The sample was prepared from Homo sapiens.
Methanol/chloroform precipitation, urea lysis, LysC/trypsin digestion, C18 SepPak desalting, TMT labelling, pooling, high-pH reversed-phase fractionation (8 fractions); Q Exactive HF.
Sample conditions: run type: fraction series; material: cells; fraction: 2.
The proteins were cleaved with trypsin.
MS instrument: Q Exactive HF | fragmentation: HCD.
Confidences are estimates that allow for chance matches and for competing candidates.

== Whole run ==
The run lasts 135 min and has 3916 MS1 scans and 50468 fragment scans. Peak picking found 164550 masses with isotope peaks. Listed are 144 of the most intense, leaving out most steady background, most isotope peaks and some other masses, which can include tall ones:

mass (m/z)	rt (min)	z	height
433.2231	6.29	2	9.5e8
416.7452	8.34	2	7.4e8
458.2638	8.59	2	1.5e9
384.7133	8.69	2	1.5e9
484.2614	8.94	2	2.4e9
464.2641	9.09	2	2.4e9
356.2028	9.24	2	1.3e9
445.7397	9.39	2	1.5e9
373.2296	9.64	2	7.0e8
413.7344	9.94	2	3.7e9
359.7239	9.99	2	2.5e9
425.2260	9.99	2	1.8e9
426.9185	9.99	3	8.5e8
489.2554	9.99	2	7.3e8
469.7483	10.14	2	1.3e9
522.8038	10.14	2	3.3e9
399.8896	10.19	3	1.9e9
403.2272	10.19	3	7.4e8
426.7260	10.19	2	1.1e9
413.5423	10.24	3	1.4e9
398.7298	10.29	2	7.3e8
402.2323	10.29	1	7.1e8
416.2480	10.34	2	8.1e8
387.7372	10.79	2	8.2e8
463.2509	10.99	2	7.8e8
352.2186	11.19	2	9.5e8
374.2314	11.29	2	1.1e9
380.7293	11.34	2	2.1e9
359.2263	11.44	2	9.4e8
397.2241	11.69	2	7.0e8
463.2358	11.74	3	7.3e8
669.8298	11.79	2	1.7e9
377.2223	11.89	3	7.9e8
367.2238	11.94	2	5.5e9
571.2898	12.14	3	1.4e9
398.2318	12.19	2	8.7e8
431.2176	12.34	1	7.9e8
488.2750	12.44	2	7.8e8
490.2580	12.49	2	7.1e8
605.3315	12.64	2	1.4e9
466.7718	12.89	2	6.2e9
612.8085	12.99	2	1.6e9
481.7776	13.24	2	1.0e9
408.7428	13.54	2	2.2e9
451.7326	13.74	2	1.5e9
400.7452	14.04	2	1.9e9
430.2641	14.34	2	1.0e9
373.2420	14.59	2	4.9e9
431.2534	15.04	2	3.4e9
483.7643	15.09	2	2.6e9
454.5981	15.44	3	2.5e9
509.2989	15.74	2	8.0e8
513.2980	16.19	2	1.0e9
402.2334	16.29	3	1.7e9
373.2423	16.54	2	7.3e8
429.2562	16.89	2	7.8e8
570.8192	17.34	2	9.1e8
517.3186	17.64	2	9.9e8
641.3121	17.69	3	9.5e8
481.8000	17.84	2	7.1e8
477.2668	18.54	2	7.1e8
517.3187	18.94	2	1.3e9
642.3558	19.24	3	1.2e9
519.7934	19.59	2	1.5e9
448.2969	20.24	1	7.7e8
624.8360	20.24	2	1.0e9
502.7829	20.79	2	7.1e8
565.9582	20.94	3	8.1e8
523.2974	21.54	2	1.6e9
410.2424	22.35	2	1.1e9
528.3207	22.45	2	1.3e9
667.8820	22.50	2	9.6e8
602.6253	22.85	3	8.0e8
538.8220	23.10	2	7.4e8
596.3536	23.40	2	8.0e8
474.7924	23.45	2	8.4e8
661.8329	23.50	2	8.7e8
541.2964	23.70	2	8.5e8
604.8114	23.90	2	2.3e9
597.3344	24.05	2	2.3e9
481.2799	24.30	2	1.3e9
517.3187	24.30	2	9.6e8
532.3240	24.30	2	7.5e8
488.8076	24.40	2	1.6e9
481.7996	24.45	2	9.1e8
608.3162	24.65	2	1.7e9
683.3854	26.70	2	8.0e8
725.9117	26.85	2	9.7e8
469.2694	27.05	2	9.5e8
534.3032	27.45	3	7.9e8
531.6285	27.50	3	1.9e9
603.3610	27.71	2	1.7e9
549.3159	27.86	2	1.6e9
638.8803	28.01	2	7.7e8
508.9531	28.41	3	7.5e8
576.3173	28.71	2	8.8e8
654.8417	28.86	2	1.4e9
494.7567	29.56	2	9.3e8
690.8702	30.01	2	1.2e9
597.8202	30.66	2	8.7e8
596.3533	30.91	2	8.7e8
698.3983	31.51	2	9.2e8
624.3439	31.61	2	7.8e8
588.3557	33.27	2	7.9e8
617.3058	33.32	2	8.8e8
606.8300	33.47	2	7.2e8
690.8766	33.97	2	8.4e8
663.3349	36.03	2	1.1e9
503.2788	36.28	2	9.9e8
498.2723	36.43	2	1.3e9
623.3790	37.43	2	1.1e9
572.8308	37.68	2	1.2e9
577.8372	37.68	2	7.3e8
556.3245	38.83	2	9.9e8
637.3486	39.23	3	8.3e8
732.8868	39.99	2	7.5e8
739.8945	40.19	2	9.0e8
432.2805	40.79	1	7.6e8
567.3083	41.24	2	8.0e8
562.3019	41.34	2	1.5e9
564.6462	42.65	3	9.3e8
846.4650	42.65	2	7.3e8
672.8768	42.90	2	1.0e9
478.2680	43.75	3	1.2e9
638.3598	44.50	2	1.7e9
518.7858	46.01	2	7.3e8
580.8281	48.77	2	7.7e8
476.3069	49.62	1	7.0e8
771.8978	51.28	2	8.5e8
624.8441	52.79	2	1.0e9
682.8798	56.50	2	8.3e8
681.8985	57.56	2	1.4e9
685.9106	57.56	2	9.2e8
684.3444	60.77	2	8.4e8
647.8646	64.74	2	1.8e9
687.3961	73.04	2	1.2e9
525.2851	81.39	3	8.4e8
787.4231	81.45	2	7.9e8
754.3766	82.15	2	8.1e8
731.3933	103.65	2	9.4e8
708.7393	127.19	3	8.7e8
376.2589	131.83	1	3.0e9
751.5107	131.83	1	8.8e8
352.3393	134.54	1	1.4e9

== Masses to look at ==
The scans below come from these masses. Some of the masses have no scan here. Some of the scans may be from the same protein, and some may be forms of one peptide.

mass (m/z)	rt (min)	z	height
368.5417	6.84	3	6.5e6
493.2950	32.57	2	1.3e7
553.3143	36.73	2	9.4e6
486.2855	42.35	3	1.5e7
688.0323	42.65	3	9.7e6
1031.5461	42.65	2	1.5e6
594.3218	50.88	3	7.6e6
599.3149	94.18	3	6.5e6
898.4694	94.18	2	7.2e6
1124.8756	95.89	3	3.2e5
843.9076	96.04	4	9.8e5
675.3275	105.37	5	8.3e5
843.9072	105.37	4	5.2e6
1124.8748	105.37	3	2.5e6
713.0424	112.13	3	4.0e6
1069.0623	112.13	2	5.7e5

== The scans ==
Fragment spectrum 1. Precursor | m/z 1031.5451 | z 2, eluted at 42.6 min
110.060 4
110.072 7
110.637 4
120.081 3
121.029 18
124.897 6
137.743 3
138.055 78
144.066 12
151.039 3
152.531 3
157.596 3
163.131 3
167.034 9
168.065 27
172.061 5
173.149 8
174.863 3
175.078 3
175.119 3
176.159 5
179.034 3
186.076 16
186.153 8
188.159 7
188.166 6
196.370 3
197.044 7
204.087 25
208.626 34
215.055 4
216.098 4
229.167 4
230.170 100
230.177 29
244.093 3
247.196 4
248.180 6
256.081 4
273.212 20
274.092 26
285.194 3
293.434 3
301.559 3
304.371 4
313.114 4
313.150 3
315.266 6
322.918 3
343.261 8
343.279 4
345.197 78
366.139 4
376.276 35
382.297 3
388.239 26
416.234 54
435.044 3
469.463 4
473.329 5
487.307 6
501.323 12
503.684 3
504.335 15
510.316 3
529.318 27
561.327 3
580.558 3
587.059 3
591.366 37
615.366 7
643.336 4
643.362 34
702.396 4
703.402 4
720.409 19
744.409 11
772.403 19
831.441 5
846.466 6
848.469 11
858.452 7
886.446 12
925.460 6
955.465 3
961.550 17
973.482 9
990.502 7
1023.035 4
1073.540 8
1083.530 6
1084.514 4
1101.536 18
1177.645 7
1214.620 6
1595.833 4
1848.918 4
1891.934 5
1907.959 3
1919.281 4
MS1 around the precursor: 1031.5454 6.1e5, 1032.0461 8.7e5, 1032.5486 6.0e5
Shortlist:
* [TMT6plex]-DALNENSQLQESQK[TMT6plex] (99%)
Protein: Melanoma inhibitory activity protein 2 (MIA2, Q96PC5)
Peaks accounted for: y1 = 376.276; y2 = 504.335; y3 = 591.366; y4 = 720.409; y5 = 848.469; y6 = 961.550; b1 = 345.197; b2 = 416.234; b3 = 529.318; b4 = 643.362; b5 = 772.403; b6 = 886.446; b7 = 973.482; b8 = 1101.536; b9 = 1214.620; y2-NH3 = 487.307; y4-H2O = 702.396; y5-NH3 = 831.441; b7-H2O = 955.465; b8-H2O = 1083.530; b8-NH3 = 1084.514; a2 = 388.239; a3 = 501.323; a4 = 615.366; a5 = 744.409; a6 = 858.452; a8 = 1073.540; precursor-NH3^2 = 1023.035; int(SQ) = 216.098; int(NE) = 244.093; intact tag = 230.170

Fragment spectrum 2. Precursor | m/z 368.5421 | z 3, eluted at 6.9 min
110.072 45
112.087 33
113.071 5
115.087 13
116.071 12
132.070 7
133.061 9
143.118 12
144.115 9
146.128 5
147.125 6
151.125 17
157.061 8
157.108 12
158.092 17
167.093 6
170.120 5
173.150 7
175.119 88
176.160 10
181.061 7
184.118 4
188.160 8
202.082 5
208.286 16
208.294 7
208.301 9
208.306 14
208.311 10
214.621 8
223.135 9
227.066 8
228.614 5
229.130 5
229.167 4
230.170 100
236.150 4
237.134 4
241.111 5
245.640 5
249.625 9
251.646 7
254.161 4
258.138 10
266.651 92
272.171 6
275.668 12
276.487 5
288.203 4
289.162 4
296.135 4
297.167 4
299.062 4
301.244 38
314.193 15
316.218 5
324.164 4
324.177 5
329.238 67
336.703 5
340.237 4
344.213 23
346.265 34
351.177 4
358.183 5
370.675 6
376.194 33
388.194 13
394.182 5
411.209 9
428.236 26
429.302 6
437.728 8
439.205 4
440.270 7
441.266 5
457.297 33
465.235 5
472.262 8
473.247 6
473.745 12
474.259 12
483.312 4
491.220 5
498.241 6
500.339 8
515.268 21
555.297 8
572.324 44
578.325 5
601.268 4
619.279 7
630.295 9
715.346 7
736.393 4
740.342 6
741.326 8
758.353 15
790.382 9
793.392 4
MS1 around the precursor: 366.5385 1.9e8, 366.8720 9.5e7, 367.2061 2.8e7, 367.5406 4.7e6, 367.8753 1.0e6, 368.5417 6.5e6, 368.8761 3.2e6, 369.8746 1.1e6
Shortlist:
* [TMT6plex]-VQDSNRR (99%)
Protein: Retinoic acid-induced protein 3 (GPRC5A, Q8NFJ5)
Peaks accounted for: y1 = 175.119; y3^2 = 223.135; y4^2 = 266.651; y5^2 = 324.164; y6^2 = 388.194; b1 = 329.238; b2 = 457.297; b3 = 572.324; y1-H2O = 157.108; y1-NH3 = 158.092; y2-NH3 = 314.193; y3-NH3 = 428.236; y3-NH3^2 = 214.621; y4-NH3 = 515.268; y4-NH3^2 = 258.138; y5-NH3 = 630.295; y6-NH3 = 758.353; b2-NH3 = 440.270; b3-NH3 = 555.297; a1 = 301.244; a2 = 429.302; int(SN) = 202.082; int(SNR) = 358.183; immonium R-NH3 = 112.087; intact tag = 230.170

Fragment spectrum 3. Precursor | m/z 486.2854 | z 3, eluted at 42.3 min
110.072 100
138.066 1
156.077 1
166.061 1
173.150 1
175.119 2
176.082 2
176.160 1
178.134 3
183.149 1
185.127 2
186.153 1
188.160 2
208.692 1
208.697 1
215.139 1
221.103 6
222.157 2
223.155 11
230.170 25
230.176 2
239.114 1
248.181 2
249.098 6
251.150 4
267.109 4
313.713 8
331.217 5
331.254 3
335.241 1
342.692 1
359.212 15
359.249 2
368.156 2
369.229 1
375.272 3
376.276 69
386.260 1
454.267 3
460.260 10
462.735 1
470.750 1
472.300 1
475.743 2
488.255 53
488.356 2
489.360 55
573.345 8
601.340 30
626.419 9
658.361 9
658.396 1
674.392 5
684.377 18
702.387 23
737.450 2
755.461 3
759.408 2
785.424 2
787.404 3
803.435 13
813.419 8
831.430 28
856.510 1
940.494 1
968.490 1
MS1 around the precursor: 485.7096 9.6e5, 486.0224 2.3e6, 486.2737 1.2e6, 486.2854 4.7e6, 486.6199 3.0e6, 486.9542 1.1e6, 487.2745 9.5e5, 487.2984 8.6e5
Shortlist:
* [TMT6plex]-EELTEHIK[TMT6plex] (99%)
Protein: Melanoma inhibitory activity protein 2 (MIA2, Q96PC5) (or a close relative)
Peaks accounted for: y1 = 376.276; y2 = 489.360; y3 = 626.419; y3^2 = 313.713; y4 = 755.461; y5 = 856.510; b1 = 359.212; b2 = 488.255; b3 = 601.340; b4 = 702.387; b5 = 831.430; b6 = 968.490; y1-NH3 = 359.249; y4-H2O = 737.450; y4-H2O^2 = 369.229; b4-H2O = 684.377; b5-H2O = 813.419; b6-H2O^2 = 475.743; a1 = 331.217; a2 = 460.260; a3 = 573.345; a4 = 674.392; a5 = 803.435; a6 = 940.494; int(LT) = 215.139; int(HI-CO) = 223.155; int(EH-CO) = 239.114; int(EH-H2O) = 249.098; int(HI) = 251.150; int(EH) = 267.109; int(TEH) = 368.156; immonium H = 110.072; intact tag = 230.170

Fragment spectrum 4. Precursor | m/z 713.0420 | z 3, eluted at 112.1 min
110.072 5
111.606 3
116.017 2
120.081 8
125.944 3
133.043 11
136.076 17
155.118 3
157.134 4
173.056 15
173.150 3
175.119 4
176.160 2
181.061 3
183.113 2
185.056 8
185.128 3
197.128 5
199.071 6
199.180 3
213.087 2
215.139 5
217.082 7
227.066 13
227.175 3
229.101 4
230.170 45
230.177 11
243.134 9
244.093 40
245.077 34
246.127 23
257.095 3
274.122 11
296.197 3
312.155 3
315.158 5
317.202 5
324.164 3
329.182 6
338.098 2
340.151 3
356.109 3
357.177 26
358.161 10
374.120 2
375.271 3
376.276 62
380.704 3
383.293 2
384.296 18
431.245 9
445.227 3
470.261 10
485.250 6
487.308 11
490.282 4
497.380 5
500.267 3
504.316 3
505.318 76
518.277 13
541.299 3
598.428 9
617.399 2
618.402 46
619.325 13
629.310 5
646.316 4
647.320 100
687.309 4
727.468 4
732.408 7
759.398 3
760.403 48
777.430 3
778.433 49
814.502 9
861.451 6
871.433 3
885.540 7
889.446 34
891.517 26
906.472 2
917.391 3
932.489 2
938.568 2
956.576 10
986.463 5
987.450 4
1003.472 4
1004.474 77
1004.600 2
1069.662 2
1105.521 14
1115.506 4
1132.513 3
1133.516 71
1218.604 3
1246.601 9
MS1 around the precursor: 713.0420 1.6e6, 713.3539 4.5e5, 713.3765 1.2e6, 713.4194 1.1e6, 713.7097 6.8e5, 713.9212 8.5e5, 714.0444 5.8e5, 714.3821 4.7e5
Shortlist:
* [TMT6plex]-SNSELEDEILC[Carbamidomethyl]LEK[TMT6plex] (99%)
Protein: Melanoma inhibitory activity protein 2 (MIA2, Q96PC5) (or a close relative)
Peaks accounted for: y1 = 376.276; y2 = 505.318; y3 = 618.402; y4 = 778.433; y5 = 891.517; y6 = 1004.600; b1 = 317.202; b2 = 431.245; b3 = 518.277; b4 = 647.320; b5 = 760.403; b6 = 889.446; b7 = 1004.474; b8 = 1133.516; b9 = 1246.601; y2-H2O = 487.308; b3-H2O = 500.267; b4-H2O = 629.310; b6-H2O = 871.433; b7-H2O = 986.463; b7-NH3 = 987.450; b8-H2O = 1115.506; a3 = 490.282; a4 = 619.325; a5 = 732.408; a6 = 861.451; a8 = 1105.521; a9 = 1218.604; int(SE-H2O) = 199.071; int(IL-CO) = 199.180; int(EL-CO) = 215.139; int(SE) = 217.082; int(ED-H2O) = 227.066; int(IL) = 227.175; int(EL) = 243.134; int(ED) = 245.077; int(LC[Carbamidomethyl]-CO) = 246.127; int(LC[Carbamidomethyl]) = 274.122; int(LED-H2O) = 340.151; int(EDE-H2O) = 356.109; int(LED) = 358.161; int(EDE) = 374.120; immonium C(cam) = 133.043; intact tag = 230.170

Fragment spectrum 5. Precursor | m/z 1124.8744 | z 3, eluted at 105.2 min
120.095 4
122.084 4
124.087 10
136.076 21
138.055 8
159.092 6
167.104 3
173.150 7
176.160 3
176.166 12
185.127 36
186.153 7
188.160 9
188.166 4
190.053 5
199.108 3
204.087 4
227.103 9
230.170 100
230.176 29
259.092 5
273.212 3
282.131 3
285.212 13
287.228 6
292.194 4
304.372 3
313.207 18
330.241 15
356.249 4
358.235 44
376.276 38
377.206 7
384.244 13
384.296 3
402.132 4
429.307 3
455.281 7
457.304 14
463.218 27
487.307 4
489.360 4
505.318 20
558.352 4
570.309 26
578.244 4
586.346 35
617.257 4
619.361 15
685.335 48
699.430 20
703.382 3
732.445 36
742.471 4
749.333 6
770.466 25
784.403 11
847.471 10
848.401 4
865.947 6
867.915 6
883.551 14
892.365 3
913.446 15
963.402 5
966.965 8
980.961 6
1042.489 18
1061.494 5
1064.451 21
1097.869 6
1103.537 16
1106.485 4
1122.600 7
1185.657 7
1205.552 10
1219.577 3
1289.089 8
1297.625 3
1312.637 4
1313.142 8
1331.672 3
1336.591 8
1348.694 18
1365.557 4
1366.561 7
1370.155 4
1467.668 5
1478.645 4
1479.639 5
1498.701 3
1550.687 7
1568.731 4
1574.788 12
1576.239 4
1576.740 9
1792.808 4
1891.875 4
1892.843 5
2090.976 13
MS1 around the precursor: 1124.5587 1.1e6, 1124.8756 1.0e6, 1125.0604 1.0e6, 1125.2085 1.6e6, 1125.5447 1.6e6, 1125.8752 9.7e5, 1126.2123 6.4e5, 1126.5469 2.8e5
Shortlist:
* [TMT6plex]-M[Oxidation]AADDVEEYMIERPEPEFQDLNEK[TMT6plex] (99%)
Protein: Programmed cell death protein 10 (PDCD10, Q9BUL8)
Peaks accounted for: y1 = 376.276; y2 = 505.318; y3 = 619.361; y4 = 732.445; y5 = 847.471; y7 = 1122.600; y9 = 1348.694; y11 = 1574.788; y12^2 = 865.947; y19^2 = 1312.637; y20^2 = 1370.155; y23^2 = 1498.701; b1 = 377.206; b5 = 749.333; b6 = 848.401; b8 = 1106.485; b16^2 = 1061.494; y2-H2O = 487.307; y9-NH3 = 1331.672; b2-CH4SO = 384.244; b3-CH4SO = 455.281; b4-CH4SO = 570.309; b5-CH4SO = 685.335; b6-CH4SO = 784.403; b7-CH4SO = 913.446; b8-CH4SO = 1042.489; b9-CH4SO = 1205.552; b10-CH4SO = 1336.591; precursor-CH4SO^3 = 1103.537; int(PEFQD) = 617.257; immonium Y = 136.076; intact tag = 230.170; y19^2 M+1 = 1313.142

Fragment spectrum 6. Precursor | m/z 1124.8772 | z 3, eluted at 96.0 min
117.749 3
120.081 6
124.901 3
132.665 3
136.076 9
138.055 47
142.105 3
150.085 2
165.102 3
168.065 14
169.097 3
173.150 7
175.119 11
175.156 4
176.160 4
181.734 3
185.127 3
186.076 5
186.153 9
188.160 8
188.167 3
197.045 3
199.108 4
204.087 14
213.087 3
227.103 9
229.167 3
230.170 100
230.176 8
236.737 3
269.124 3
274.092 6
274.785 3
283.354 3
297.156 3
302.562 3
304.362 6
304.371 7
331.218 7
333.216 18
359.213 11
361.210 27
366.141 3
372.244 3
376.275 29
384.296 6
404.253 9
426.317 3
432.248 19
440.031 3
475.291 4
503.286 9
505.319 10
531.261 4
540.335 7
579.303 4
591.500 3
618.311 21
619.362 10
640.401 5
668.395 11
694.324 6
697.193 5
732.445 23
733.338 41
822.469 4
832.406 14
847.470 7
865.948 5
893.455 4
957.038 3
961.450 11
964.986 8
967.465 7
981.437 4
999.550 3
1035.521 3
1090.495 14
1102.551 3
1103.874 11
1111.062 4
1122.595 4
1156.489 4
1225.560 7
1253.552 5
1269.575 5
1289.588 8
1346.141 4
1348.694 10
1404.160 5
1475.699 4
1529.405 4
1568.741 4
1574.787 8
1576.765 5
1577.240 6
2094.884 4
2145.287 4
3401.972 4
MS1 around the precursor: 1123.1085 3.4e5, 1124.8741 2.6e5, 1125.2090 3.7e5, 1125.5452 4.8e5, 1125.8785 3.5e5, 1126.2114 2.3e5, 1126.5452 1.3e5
Same precursor as scan 5, but 9 min earlier. A modification may sit on another residue here, which would move the fragments between the two sites. Recurring here: scan 5's y2, y3, y4, y5, y7, y9, y11 and y12^2.
Shortlist:
* [TMT6plex]-MAADDVEEYM[Oxidation]IERPEPEFQDLNEK[TMT6plex] (99%)
Protein: Programmed cell death protein 10 (PDCD10, Q9BUL8)
Peaks accounted for: y1 = 376.275; y2 = 505.319; y3 = 619.362; y4 = 732.445; y5 = 847.470; y7 = 1122.595; y9 = 1348.694; y11 = 1574.787; y12^2 = 865.948; b1 = 361.210; b2 = 432.248; b3 = 503.286; b4 = 618.311; b5 = 733.338; b6 = 832.406; b7 = 961.450; b8 = 1090.495; b9 = 1253.552; a1 = 333.216; a2 = 404.253; a3 = 475.291; a9 = 1225.560; immonium F = 120.081; immonium Y = 136.076; intact tag = 230.170

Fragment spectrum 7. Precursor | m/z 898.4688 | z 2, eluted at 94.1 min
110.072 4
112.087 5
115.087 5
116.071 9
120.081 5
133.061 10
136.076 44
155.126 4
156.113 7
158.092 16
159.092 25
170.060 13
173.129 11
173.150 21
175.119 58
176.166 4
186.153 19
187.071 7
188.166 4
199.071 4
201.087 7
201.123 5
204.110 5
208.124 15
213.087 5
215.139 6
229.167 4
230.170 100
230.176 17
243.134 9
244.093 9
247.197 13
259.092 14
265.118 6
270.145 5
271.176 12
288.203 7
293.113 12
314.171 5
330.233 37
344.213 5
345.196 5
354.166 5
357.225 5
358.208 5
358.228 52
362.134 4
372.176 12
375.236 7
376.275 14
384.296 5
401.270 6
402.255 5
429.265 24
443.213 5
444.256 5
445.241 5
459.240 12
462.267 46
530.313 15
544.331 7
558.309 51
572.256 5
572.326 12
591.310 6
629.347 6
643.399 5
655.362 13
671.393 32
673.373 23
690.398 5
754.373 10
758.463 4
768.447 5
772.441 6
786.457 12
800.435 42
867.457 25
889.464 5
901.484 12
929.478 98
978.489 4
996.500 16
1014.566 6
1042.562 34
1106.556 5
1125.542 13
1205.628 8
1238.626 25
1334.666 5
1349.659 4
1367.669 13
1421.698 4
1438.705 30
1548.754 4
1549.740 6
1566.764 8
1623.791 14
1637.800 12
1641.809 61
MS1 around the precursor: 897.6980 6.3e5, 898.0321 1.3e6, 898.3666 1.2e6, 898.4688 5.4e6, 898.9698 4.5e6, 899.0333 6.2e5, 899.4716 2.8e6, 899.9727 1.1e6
Shortlist:
* [TMT6plex]-QAELEEIYESSIR (99%)
Protein: Adhesion G protein-coupled receptor E5 (ADGRE5, P48960)
Peaks accounted for: y1 = 175.119; y2 = 288.203; y3 = 375.236; y4 = 462.267; y5 = 591.310; y6 = 754.373; y7 = 867.457; y8 = 996.500; y9 = 1125.542; y10 = 1238.626; y11 = 1367.669; y12 = 1438.705; b1 = 358.228; b2 = 429.265; b3 = 558.309; b4 = 671.393; b5 = 800.435; b6 = 929.478; b7 = 1042.562; b8 = 1205.628; b9 = 1334.666; b10 = 1421.698; y1-NH3 = 158.092; y2-NH3 = 271.176; y3-H2O = 357.225; y3-NH3 = 358.208; y4-H2O = 444.256; y4-NH3 = 445.241; y8-H2O = 978.489; y11-H2O = 1349.659; a1 = 330.233; a2 = 401.270; a3 = 530.313; a4 = 643.399; a5 = 772.441; a6 = 901.484; a7 = 1014.566; precursor-H2O^2 = 889.464; int(SI-CO) = 173.129; int(AE) = 201.087; int(SI) = 201.123; int(EL-CO) = 215.139; int(EL) = 243.134; int(EE) = 259.092; int(YE-CO) = 265.118; int(YE) = 293.113; int(AEL) = 314.171; int(ELE-H2O) = 354.166; int(ELE) = 372.176; int(AELE) = 443.213; immonium R-NH3 = 112.087; immonium Y = 136.076; intact tag = 230.170

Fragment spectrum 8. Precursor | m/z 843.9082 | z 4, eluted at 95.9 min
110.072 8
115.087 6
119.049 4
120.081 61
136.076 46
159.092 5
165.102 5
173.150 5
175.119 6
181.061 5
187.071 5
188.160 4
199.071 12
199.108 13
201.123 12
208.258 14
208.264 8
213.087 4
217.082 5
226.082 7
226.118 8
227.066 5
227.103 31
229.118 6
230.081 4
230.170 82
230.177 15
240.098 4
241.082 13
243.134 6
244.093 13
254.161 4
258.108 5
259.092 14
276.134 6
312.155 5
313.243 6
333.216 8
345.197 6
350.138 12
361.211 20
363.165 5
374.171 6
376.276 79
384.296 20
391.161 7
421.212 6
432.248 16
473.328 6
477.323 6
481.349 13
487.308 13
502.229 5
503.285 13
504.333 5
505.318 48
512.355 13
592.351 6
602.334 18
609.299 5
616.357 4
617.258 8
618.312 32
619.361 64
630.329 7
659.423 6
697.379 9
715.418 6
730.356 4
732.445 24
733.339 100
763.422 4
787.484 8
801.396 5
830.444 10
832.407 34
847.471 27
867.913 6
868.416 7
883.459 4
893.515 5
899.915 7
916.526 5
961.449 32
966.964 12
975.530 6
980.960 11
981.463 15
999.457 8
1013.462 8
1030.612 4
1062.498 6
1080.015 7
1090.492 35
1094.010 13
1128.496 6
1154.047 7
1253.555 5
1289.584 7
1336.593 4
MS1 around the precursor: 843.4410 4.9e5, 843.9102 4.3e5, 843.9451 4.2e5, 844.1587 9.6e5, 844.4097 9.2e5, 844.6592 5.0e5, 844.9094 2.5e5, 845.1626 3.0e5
Same neutral mass as scan 5, at another charge, but 9 min earlier. A modification may sit on another residue here, which would move the fragments between the two sites. The peaks in common include that scan's y1, y2, y3, y4 and y5.
Shortlist:
* [TMT6plex]-MAADDVEEYM[Oxidation]IERPEPEFQDLNEK[TMT6plex] (99%)
Protein: Programmed cell death protein 10 (PDCD10, Q9BUL8)
Peaks accounted for: y1 = 376.276; y2 = 505.318; y3 = 619.361; y4 = 732.445; y5 = 847.471; y6 = 975.530; b1 = 361.211; b2 = 432.248; b3 = 503.285; b4 = 618.312; b5 = 733.339; b6 = 832.407; b7 = 961.449; b8 = 1090.492; b9 = 1253.555; b13^2 = 899.915; y2-H2O = 487.308; y3-NH3 = 602.334; y4-NH3 = 715.418; y5-NH3 = 830.444; b10-CH4SO = 1336.593; a1 = 333.216; a8 = 1062.498; int(AD) = 187.071; int(PE-CO) = 199.108; int(VE-CO) = 201.123; int(PE) = 227.103; int(VE) = 229.118; int(EE-H2O) = 241.082; int(IE) = 243.134; int(QD) = 244.093; int(RP) = 254.161; int(AAD) = 258.108; int(EE) = 259.092; int(FQ) = 276.134; int(PEF) = 374.171; int(FQD) = 391.161; int(PEFQ) = 502.229; int(PEFQD) = 617.258; immonium F = 120.081; immonium Y = 136.076; intact tag = 230.170

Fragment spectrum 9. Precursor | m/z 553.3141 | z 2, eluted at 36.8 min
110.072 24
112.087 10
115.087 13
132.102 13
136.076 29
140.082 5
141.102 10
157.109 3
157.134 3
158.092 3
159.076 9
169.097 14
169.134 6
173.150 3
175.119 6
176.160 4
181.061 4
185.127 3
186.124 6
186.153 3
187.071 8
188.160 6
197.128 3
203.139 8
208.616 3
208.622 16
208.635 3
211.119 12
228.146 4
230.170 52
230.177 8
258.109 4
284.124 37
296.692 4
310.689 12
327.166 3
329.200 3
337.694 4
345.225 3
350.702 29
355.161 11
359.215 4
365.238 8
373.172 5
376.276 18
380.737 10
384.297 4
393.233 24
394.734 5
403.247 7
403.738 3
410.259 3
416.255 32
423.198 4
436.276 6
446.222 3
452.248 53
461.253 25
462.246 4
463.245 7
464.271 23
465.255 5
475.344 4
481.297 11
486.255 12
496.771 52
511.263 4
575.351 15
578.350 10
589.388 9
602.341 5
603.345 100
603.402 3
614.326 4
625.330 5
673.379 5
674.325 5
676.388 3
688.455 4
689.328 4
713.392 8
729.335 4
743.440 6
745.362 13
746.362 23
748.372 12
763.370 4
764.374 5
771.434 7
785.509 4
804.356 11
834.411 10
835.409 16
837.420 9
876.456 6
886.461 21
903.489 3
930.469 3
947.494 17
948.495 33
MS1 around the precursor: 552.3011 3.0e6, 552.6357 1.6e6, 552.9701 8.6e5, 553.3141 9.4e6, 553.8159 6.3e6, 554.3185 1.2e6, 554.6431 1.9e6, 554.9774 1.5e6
Shortlist:
* [TMT6plex]-YARPADAL (98%)
Protein: Protein phosphatase 1 regulatory subunit 3G (PPP1R3G, B7ZBB8)
Peaks accounted for: y1 = 132.102; y2 = 203.139; y5 = 486.255; y7 = 713.392; b1 = 393.233; b2 = 464.271; b4^2 = 359.215; b5^2 = 394.734; b6 = 903.489; b6^2 = 452.248; y2-H2O = 185.127; y6-NH3 = 625.330; b3-NH3 = 603.345; b4-NH3^2 = 350.702; b5-NH3 = 771.434; b6-NH3 = 886.461; a1 = 365.238; a2 = 436.276; int(ADA) = 258.109; int(PAD) = 284.124; int(PADA) = 355.161; immonium R-NH3 = 112.087; immonium Y = 136.076; intact tag = 230.170

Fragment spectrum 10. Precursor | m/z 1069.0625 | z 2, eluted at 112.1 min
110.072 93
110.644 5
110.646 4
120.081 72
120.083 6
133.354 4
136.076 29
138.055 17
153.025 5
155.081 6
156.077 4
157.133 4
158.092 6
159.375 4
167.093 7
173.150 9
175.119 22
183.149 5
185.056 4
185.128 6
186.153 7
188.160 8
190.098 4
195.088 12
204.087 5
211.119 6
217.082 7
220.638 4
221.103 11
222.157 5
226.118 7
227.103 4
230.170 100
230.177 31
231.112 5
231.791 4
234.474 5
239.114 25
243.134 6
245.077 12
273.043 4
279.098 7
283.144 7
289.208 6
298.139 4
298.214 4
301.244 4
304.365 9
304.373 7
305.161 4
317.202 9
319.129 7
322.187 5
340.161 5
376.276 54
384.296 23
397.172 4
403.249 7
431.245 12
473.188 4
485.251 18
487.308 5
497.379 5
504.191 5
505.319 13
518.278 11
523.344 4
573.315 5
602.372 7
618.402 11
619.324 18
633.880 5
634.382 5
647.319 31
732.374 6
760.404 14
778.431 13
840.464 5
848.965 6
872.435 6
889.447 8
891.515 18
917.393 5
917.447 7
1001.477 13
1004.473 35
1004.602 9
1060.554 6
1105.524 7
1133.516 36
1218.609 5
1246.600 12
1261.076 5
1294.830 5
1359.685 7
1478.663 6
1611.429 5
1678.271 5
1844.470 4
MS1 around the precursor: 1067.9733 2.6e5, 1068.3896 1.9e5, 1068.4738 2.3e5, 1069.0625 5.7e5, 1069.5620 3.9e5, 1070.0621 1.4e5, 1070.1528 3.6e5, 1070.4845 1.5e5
The same neutral mass as scan 4, in a different charge state and at about the same time. Shared peaks include scan 4's b8, b9, y1, y2, y3, y4, y5 and y6.
Shortlist:
* [TMT6plex]-SNSELEDEILC[Carbamidomethyl]LEK[TMT6plex] (99%)
Protein: Melanoma inhibitory activity protein 2 (MIA2, Q96PC5) (or a close relative)
Peaks accounted for: y1 = 376.276; y2 = 505.319; y3 = 618.402; y4 = 778.431; y5 = 891.515; y6 = 1004.602; b1 = 317.202; b2 = 431.245; b3 = 518.278; b4 = 647.319; b5 = 760.404; b6 = 889.447; b7 = 1004.473; b8 = 1133.516; b9 = 1246.600; b10 = 1359.685; y2-H2O = 487.308; a1 = 289.208; a2 = 403.249; a4 = 619.324; a8 = 1105.524; a9 = 1218.609; precursor-NH3^2 = 1060.554; intact tag = 230.170

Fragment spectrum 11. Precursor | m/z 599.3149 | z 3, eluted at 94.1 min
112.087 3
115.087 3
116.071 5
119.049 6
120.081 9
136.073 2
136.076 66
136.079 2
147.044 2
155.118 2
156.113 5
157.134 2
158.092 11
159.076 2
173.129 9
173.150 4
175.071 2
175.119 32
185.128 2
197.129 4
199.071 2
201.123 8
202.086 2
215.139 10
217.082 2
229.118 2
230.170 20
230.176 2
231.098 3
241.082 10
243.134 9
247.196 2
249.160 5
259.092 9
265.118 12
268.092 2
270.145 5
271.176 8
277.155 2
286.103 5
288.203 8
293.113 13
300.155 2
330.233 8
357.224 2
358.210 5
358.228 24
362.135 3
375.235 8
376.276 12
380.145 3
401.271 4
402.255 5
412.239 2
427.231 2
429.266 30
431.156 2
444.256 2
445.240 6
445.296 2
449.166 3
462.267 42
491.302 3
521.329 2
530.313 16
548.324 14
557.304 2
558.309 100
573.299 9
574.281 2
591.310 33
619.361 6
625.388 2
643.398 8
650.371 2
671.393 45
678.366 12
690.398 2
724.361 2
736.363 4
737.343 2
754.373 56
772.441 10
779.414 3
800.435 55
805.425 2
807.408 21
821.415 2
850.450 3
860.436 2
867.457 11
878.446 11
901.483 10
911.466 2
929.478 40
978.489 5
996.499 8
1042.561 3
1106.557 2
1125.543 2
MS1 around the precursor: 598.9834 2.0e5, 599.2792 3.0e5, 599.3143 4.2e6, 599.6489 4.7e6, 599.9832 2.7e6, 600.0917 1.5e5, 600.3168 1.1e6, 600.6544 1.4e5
Same neutral mass as scan 7, at another charge and at about the same time. The peaks in common include scan 7's y2, y3, y4, y5, y6, y7, y8 and y9.
Shortlist:
* [TMT6plex]-QAELEEIYESSIR (99%)
Protein: Adhesion G protein-coupled receptor E5 (ADGRE5, P48960)
Peaks accounted for: y1 = 175.119; y2 = 288.203; y3 = 375.235; y4 = 462.267; y5 = 591.310; y6 = 754.373; y7 = 867.457; y8 = 996.499; y9 = 1125.543; b1 = 358.228; b2 = 429.266; b3 = 558.309; b4 = 671.393; b5 = 800.435; b6 = 929.478; b7 = 1042.561; y1-NH3 = 158.092; y2-NH3 = 271.176; y3-H2O = 357.224; y3-NH3 = 358.210; y4-H2O = 444.256; y4-NH3 = 445.240; y5-H2O = 573.299; y5-NH3 = 574.281; y6-H2O = 736.363; y6-NH3 = 737.343; y8-H2O = 978.489; b2-NH3 = 412.239; b6-H2O = 911.466; a1 = 330.233; a2 = 401.271; a3 = 530.313; a4 = 643.398; a5 = 772.441; a6 = 901.483; int(SI-CO) = 173.129; int(SS) = 175.071; int(ES-H2O) = 199.071; int(SI) = 201.123; int(EL-CO) = 215.139; int(ES) = 217.082; int(EE-CO) = 231.098; int(EE-H2O) = 241.082; int(EL) = 243.134; int(IY-CO) = 249.160; int(EE) = 259.092; int(YE-CO) = 265.118; int(IY) = 277.155; int(YE) = 293.113; int(YES-H2O) = 362.135; int(YES) = 380.145; immonium R-NH3 = 112.087; immonium Y = 136.076; intact tag = 230.170

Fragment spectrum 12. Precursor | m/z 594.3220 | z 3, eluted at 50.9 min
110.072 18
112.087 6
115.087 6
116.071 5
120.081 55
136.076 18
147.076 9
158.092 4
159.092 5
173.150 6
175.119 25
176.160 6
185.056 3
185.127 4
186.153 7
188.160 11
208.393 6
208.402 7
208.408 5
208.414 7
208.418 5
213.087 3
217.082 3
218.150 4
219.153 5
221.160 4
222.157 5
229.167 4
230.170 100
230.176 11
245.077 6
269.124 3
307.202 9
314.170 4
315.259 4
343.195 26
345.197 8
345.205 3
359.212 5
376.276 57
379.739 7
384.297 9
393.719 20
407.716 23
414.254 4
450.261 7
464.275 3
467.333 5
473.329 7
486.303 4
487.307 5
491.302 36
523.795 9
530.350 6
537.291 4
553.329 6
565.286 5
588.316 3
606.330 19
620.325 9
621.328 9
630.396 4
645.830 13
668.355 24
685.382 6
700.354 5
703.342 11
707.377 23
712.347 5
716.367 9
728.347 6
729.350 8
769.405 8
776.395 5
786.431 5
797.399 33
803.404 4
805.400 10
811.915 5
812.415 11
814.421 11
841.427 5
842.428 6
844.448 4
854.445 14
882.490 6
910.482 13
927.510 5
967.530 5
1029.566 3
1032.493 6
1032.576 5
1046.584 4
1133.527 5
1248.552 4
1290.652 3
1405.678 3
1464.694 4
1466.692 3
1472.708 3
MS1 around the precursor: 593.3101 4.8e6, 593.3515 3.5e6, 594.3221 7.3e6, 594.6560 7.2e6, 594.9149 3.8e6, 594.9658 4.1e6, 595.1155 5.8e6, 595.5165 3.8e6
Shortlist:
* [TMT6plex]-PSRDELFTDDK[TMT6plex] (99%)
Protein: Carnitine O-palmitoyltransferase 2, mitochondrial (CPT2, P23786)
Peaks accounted for: y1 = 376.276; y2 = 491.302; y3 = 606.330; y4 = 707.377; y5 = 854.445; y6 = 967.530; b2 = 414.254; b4 = 685.382; b4^2 = 343.195; b5 = 814.421; b5^2 = 407.716; b6 = 927.510; b8^2 = 588.316; b9 = 1290.652; b9^2 = 645.830; b10 = 1405.678; b10^2 = 703.342; b3-NH3 = 553.329; b4-NH3 = 668.355; b5-NH3 = 797.399; b6-NH3 = 910.482; a5 = 786.431; immonium R-NH3 = 112.087; immonium F = 120.081; intact tag = 230.170

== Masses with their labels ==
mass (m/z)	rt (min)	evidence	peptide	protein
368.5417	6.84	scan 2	[TMT6plex]-VQDSNRR	GPRC5A
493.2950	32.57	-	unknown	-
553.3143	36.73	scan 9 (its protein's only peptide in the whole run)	[TMT6plex]-YARPADAL	PPP1R3G (rests on one peptide)
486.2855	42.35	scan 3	[TMT6plex]-EELTEHIK[TMT6plex]	MIA2 (or a close relative)
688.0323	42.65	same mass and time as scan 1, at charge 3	[TMT6plex]-DALNENSQLQESQK[TMT6plex]	MIA2
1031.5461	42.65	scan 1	[TMT6plex]-DALNENSQLQESQK[TMT6plex]	MIA2
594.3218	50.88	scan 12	[TMT6plex]-PSRDELFTDDK[TMT6plex]	CPT2
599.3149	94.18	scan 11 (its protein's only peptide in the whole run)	[TMT6plex]-QAELEEIYESSIR	ADGRE5 (rests on one peptide)
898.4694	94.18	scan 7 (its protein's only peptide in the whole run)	[TMT6plex]-QAELEEIYESSIR	ADGRE5 (rests on one peptide)
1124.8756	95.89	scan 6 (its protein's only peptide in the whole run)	[TMT6plex]-MAADDVEEYM[Oxidation]IERPEPEFQDLNEK[TMT6plex]	PDCD10 (rests on one peptide)
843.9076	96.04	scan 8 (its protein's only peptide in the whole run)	[TMT6plex]-MAADDVEEYM[Oxidation]IERPEPEFQDLNEK[TMT6plex]	PDCD10 (rests on one peptide)
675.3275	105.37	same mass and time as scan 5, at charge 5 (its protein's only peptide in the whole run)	[TMT6plex]-M[Oxidation]AADDVEEYMIERPEPEFQDLNEK[TMT6plex]	PDCD10 (rests on one peptide)
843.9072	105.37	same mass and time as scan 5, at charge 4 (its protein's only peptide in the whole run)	[TMT6plex]-M[Oxidation]AADDVEEYMIERPEPEFQDLNEK[TMT6plex]	PDCD10 (rests on one peptide)
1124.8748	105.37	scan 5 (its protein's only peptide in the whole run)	[TMT6plex]-M[Oxidation]AADDVEEYMIERPEPEFQDLNEK[TMT6plex]	PDCD10 (rests on one peptide)
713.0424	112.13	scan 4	[TMT6plex]-SNSELEDEILC[Carbamidomethyl]LEK[TMT6plex]	MIA2 (or a close relative)
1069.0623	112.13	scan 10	[TMT6plex]-SNSELEDEILC[Carbamidomethyl]LEK[TMT6plex]	MIA2 (or a close relative)

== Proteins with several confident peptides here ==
- Scans 1, 3, 4 and 10: 3 peptides of Melanoma inhibitory activity protein 2 (MIA2, Q96PC5). These scans cover residues 745-758, 818-831 and 956-963 of its 1412 residues. 2 of the peptides could also come from a close relative.